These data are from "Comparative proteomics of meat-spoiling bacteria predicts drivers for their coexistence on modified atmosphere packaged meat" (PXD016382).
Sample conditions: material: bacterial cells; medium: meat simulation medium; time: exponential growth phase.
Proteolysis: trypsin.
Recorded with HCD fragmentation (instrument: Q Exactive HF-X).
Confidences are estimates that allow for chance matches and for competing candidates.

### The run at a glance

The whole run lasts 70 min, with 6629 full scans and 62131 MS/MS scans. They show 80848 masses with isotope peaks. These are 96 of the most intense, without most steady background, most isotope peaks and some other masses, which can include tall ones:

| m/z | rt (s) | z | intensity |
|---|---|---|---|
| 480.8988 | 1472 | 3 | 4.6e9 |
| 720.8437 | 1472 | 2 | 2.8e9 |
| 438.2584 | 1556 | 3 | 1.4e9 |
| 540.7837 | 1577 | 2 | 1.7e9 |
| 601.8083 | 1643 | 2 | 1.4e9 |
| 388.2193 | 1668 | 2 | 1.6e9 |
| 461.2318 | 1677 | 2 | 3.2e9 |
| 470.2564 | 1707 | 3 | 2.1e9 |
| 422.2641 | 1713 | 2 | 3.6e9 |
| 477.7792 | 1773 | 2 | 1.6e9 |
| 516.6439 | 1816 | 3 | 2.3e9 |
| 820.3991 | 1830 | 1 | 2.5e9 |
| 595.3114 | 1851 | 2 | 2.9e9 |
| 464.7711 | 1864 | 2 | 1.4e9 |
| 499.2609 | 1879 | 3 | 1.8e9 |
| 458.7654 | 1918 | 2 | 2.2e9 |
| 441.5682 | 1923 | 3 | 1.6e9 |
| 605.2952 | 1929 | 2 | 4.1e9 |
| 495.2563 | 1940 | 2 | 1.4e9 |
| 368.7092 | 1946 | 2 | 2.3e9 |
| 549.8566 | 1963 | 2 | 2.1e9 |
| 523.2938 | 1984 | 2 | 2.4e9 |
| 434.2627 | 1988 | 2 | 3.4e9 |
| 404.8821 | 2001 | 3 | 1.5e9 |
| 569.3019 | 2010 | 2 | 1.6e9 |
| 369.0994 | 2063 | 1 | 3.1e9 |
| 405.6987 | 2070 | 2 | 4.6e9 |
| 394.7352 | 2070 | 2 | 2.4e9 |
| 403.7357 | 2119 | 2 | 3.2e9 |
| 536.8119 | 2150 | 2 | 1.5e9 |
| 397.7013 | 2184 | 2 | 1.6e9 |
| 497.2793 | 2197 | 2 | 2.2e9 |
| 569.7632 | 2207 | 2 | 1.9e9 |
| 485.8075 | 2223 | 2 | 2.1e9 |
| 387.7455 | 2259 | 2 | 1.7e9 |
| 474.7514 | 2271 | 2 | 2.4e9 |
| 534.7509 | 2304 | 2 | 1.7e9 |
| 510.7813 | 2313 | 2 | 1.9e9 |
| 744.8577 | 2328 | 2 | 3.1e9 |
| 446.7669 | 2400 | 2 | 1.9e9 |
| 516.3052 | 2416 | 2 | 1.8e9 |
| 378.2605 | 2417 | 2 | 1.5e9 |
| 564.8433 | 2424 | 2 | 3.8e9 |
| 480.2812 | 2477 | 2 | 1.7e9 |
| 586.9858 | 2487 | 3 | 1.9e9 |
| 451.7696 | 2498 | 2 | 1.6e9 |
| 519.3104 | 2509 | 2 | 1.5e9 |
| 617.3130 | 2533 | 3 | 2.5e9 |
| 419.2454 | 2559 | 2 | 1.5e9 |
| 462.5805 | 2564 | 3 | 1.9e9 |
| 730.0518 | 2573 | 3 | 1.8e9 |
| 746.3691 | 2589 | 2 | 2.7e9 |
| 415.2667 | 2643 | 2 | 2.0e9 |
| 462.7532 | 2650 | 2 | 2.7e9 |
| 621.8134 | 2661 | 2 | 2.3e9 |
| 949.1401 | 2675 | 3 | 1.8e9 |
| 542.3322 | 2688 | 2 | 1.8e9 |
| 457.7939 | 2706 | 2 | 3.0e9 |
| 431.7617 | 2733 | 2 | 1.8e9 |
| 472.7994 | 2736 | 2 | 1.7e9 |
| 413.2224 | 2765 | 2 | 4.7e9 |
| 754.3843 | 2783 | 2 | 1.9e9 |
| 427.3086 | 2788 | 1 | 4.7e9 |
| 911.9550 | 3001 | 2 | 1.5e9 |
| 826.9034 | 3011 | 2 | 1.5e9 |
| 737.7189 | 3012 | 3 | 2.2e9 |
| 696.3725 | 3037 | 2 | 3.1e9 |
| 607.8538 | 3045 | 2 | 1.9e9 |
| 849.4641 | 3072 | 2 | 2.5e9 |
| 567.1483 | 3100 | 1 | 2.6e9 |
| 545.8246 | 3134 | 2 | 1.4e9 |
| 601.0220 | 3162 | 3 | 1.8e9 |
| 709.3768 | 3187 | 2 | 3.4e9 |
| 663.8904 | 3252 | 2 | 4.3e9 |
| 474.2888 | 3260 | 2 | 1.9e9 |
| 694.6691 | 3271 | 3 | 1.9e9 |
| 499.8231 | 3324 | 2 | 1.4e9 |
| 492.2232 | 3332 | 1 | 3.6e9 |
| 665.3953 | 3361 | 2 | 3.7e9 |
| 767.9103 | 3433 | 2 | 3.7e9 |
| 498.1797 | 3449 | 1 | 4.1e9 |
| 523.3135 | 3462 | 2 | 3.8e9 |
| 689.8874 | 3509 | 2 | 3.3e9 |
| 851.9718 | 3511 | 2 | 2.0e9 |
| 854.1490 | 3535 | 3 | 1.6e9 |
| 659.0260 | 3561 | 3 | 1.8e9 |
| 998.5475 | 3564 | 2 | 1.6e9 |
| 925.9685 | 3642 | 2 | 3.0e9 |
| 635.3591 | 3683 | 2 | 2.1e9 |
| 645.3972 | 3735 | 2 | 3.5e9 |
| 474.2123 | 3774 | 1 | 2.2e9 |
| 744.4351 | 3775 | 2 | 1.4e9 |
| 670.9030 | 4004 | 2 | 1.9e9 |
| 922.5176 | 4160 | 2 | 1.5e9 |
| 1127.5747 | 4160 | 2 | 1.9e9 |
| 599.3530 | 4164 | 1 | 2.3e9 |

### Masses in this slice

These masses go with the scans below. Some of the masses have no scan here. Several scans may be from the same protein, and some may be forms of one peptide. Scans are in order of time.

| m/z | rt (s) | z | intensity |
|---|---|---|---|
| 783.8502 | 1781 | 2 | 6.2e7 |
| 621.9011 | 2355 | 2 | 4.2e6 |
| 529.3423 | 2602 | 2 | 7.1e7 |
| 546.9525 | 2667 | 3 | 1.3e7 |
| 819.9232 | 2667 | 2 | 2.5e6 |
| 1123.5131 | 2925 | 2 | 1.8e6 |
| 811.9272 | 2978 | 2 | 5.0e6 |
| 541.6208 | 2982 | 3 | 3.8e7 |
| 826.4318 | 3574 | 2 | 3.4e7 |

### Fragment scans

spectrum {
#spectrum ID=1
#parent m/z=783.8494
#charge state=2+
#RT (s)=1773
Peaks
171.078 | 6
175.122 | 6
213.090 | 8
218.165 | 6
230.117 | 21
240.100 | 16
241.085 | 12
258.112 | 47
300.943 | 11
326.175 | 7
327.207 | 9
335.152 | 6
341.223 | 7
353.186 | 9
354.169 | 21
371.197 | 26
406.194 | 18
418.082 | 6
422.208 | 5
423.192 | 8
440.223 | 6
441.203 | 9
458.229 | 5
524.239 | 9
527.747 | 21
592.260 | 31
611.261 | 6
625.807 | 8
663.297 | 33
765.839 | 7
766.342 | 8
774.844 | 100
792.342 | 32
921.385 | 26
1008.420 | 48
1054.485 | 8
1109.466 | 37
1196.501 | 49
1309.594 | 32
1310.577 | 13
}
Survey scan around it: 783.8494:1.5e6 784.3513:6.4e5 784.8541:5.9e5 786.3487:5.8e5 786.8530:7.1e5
Annotated peaks: 175.122 [y1 +R], 335.152 [y2 +C[Carbamidomethyl]], 406.194 [y3 +A], 592.260 [y5 +GE], 663.297 [y6 +A], 792.342 [y7 +E], 921.385 [y8 +E], 1008.420 [y9 +S], 1109.466 [y10 +T], 1196.501 [y11 +S], 1309.594 [y12 +L], 258.112 [b2 +QE], 371.197 [b3 +L], 458.229 [b4 +S], 240.100 [b2-H2O], 241.085 [b2-NH3], 353.186 [b3-H2O], 354.169 [b3-NH3], 440.223 [b4-H2O], 441.203 [b4-NH3], 230.117 [a2], 774.844 [precursor-H2O++]
Call: QELSTSEEAGEAC[Carbamidomethyl]R
Estimated probability: 99%

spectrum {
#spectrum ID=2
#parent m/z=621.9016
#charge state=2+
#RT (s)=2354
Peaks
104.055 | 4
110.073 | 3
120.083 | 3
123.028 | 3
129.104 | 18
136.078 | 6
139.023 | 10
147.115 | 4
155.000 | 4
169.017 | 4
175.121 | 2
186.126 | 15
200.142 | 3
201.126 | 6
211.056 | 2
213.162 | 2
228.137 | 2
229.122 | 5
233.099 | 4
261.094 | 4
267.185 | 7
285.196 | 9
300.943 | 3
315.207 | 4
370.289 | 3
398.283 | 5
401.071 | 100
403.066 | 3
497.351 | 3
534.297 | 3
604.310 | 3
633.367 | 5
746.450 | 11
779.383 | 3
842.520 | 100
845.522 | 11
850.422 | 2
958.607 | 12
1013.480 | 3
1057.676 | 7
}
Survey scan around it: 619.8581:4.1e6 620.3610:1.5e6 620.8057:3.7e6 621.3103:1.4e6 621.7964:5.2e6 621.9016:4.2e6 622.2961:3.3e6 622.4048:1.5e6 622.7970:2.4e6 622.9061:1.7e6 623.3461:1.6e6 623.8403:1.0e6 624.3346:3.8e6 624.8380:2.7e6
Annotated peaks: 147.115 [y1 +K], 534.297 [y5], 633.367 [y6 +V], 746.450 [y7 +I], 845.522 [y8 +V], 958.607 [y9 +L], 1057.676 [y10 +V], 186.126 [b2 +GK], 285.196 [b3 +V], 398.283 [b4 +L], 497.351 [b5 +V], 129.104 [y1-H2O], 267.185 [b3-H2O], 370.289 [a4]
Call: GKVLVIVNTATK
Estimated probability: 99%

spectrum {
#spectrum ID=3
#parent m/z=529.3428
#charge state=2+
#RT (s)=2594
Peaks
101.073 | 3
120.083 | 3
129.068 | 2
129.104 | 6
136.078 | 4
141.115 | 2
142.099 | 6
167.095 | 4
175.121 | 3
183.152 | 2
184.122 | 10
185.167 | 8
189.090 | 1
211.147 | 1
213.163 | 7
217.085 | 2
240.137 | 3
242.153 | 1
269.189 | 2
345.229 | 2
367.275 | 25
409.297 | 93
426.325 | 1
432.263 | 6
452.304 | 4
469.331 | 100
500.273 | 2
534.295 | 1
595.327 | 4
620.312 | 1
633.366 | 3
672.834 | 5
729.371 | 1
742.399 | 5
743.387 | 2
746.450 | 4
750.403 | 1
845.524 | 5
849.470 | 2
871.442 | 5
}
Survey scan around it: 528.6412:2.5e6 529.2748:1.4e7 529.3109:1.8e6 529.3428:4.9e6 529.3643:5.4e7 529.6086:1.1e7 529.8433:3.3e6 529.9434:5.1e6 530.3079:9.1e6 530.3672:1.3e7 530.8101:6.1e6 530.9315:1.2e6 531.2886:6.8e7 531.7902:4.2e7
Compared with scan 2, the neutral mass is about 185.12 Da lighter. The peaks in common include scan 2's y5, y6, y7 and y8. Shifted by that mass: that scan's b4 to 213.163 (b2 here).
Annotated peaks: 534.295 [y5], 633.366 [y6 +V], 746.450 [y7 +I], 845.524 [y8 +V], 213.163 [b2 +VL], 129.104 [y1-H2O], 185.167 [a2]
Call: VLVIVNTATK
Estimated probability: 90%
Further peaks fit a co-eluting peptide: GALSEEKEFYSAVR [z=3] - 129.068 [b2], 175.121 [y1], 242.153 [b3], 345.229 [y3], 432.263 [y4], 595.327 [y5], 742.399 [y6], 871.442 [y7]

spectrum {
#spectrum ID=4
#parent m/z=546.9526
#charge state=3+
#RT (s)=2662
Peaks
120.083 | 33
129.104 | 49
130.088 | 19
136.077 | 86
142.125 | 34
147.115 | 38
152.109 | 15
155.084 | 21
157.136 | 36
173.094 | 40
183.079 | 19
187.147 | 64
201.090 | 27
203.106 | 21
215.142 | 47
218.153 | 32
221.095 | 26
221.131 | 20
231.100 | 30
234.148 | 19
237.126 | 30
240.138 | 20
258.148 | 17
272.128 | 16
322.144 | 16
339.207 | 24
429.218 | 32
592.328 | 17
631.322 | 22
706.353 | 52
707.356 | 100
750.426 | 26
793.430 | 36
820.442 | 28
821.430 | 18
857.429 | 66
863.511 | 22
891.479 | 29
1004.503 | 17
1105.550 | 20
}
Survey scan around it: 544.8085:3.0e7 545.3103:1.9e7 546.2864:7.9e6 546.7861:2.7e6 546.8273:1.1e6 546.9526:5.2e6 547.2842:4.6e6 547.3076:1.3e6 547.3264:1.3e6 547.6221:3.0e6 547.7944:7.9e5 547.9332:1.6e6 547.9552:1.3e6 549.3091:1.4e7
Annotated peaks: 147.115 [y1 +K], 234.148 [y2 +S], 857.429 [y7], 429.218 [y7++], 1004.503 [y8 +F], 1105.550 [y9 +T], 631.322 [y11++ +GV], 215.142 [b2 +LT], 129.104 [y1-H2O], 130.088 [y1-NH3], 793.430 [y7-CH4SO], 187.147 [a2], 240.138 [int GVT-H2O], 258.148 [int GVT], 322.144 [int TYG], 120.083 [F immonium], 136.077 [Y immonium]
Call: LTYGVTFPM[Oxidation]HEISK
Estimated probability: 99%

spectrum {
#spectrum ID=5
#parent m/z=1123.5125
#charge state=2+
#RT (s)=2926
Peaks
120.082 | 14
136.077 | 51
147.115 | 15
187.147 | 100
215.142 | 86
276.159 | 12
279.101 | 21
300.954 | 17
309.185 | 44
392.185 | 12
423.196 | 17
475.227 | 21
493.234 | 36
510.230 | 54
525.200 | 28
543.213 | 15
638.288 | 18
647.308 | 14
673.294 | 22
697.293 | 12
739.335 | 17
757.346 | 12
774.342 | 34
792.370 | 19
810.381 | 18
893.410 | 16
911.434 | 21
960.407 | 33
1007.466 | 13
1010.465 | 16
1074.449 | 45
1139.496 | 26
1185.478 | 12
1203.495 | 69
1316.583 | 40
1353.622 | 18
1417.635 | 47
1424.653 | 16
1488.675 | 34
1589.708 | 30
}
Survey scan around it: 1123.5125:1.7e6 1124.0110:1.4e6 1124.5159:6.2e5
Annotated peaks: 147.115 [y1 +K], 276.159 [y2 +E], 423.196 [y3 +M[Oxidation]], 510.230 [y4 +S], 673.294 [y5 +Y], 774.342 [y6 +T], 960.407 [y8 +GE], 1074.449 [y9 +N], 1203.495 [y10 +E], 1316.583 [y11 +L], 1417.635 [y12 +T], 1488.675 [y13 +A], 1589.708 [y14 +T], 215.142 [b2 +TI], 493.234 [b4 +YD], 757.346 [b6 +YT], 1139.496 [y10-CH4SO], 1185.478 [y10-H2O], 475.227 [b4-H2O], 638.288 [b5-H2O], 739.335 [b6-H2O], 810.381 [b7-H2O], 911.434 [b8-H2O], 187.147 [a2], 279.101 [int YD], 392.185 [int IYD], 543.213 [int YDYT], 136.077 [Y immonium]
Call: TIYDYTATLENGETYSM[Oxidation]EK with an M+1 precursor
Estimated probability: 99%

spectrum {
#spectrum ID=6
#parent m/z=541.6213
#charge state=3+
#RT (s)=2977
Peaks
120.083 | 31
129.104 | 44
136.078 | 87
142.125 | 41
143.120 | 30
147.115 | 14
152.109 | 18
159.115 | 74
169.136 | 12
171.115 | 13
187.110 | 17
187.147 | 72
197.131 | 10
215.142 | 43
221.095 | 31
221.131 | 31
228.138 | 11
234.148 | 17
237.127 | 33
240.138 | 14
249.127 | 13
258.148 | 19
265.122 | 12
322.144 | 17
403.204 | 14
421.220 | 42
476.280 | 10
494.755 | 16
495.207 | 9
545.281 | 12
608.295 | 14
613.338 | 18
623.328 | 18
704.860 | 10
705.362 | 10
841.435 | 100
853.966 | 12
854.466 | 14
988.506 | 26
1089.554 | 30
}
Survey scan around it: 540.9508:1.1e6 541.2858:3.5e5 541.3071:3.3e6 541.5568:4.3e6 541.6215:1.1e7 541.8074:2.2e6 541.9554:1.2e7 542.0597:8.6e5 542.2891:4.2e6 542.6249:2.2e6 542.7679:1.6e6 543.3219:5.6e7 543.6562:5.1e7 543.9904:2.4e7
Compared with scan 4, the neutral mass is about 15.99 Da lighter. Recurring here: scan 4's b2, y1 and y2. Moved by the same mass, divided by the ion's charge: that scan's y7 to 841.435, y7++ to 421.220, y8 to 988.506, y9 to 1089.554, y11++ to 623.328.
Annotated peaks: 147.115 [y1 +K], 234.148 [y2 +S], 476.280 [y4 +EI], 613.338 [y5 +H], 841.435 [y7 +PM], 421.220 [y7++], 988.506 [y8 +F], 494.755 [y8++], 1089.554 [y9 +T], 545.281 [y9++], 623.328 [y11++ +GV], 704.860 [y12++ +Y], 215.142 [b2 +LT], 129.104 [y1-H2O], 197.131 [b2-H2O], 187.147 [a2], 221.095 [int YG], 221.131 [int TF-CO], 237.127 [int TY-CO], 240.138 [int GVT-H2O], 249.127 [int TF], 258.148 [int GVT], 265.122 [int TY], 322.144 [int TYG], 495.207 [int PMHE], 608.295 [int PMHEI], 120.083 [F immonium], 136.078 [Y immonium], 705.362 [y12++ iso1]
Call: LTYGVTFPMHEISK
Estimated probability: 99%

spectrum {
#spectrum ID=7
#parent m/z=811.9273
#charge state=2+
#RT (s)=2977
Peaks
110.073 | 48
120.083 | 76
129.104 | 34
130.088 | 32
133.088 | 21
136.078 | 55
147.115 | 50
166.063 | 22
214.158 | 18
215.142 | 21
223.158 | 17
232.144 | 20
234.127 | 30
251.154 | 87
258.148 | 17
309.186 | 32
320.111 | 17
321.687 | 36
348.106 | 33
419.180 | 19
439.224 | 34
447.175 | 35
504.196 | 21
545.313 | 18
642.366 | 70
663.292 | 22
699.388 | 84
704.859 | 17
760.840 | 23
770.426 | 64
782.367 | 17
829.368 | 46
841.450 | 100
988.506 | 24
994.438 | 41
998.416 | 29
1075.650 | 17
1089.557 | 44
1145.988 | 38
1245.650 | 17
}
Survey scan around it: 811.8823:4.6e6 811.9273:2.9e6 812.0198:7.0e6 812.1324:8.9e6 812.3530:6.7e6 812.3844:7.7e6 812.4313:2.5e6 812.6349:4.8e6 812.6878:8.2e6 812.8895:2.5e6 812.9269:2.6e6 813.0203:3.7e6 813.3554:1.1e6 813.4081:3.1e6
Same neutral mass as scan 6, in a different charge state and at about the same time. Recurring here: that scan's b2, y1, y8, y9 and y12++.
Annotated peaks: 147.115 [y1 +K], 988.506 [y8], 1089.557 [y9 +T], 1245.650 [y11 +GV], 704.859 [y12++ +Y], 215.142 [b2 +LT], 129.104 [y1-H2O], 130.088 [y1-NH3], 258.148 [int GVT], 110.073 [H immonium], 120.083 [F immonium], 136.078 [Y immonium]
Call: LTYGVTFPMHEISK
Estimated probability: 90%
Further peaks fit a co-eluting peptide: LHPDESYGGFC[Carbamidomethyl]PYHGNC[Carbamidomethyl]LEGIAAGPAIEGR [z=4] - 232.144 [y2], 251.154 [b2], 545.313 [y5], 642.366 [y6], 699.388 [y7], 770.426 [y8]

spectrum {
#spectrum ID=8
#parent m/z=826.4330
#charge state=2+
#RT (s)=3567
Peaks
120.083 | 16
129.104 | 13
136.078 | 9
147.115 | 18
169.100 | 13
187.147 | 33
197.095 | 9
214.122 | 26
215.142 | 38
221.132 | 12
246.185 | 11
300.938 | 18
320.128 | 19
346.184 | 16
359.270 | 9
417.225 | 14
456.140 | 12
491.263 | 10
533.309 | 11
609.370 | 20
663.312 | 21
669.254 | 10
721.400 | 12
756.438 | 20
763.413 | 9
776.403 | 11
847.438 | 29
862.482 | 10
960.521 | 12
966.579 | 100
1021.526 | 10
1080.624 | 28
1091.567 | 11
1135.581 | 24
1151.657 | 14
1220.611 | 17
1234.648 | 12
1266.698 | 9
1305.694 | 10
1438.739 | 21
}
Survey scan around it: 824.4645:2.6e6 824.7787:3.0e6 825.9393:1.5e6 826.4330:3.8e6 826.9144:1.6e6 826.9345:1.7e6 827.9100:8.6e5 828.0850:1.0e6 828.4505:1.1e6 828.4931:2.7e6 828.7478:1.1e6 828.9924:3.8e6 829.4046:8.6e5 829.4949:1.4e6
Annotated peaks: 147.115 [y1 +K], 246.185 [y2 +V], 359.270 [y3 +L], 609.370 [y5 +SY], 756.438 [y6 +F], 966.579 [y8 +PI], 1080.624 [y9 +N], 1151.657 [y10 +A], 1266.698 [y11 +D], 1438.739 [y13 +GD], 214.122 [b2 +VN], 129.104 [y1-H2O], 197.095 [b2-NH3], 669.254 [b7-NH3], 721.400 [int PIFSYL], 120.083 [F immonium], 136.078 [Y immonium]
Call: VNGDDANPIFSYLVK
Estimated probability: 99%
Further peaks fit a co-eluting peptide: TLMAVDSAVMVIDSAK [z=2] - 215.142 [b2], 346.184 [b3], 417.225 [b4], 763.413 [y7], 862.482 [y8], 1135.581 [y11], 1234.648 [y12], 1305.694 [y13]

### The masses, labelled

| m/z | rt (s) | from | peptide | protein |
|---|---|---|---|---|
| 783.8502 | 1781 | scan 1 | QELSTSEEAGEAC[Carbamidomethyl]R | Glutathione peroxidase (A0AAW9JW64) |
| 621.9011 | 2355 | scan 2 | GKVLVIVNTATK | Glutathione peroxidase (A0AAW9JW64) |
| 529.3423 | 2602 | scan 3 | VLVIVNTATK | Glutathione peroxidase (A0AAW9JW64) |
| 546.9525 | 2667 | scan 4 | LTYGVTFPM[Oxidation]HEISK | Glutathione peroxidase (A0AAW9JW64) |
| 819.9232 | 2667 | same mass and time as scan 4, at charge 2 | LTYGVTFPM[Oxidation]HEISK | Glutathione peroxidase (A0AAW9JW64) |
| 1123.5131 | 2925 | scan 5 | TIYDYTATLENGETYSM[Oxidation]EK with an M+1 precursor | Glutathione peroxidase (A0AAW9JW64) |
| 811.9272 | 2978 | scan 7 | LTYGVTFPMHEISK | Glutathione peroxidase (A0AAW9JW64) |
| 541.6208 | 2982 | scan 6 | LTYGVTFPMHEISK | Glutathione peroxidase (A0AAW9JW64) |
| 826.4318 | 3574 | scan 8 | VNGDDANPIFSYLVK | Glutathione peroxidase (A0AAW9JW64) |

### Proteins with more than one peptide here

- Scans 1, 2, 3, 4, 5, 6, 7 and 8: 6 peptides of Glutathione peroxidase (RAK27_12795, A0AAW9JW64). These scans cover residues 2-20, 23-34 and 68-110 of its 159 residues.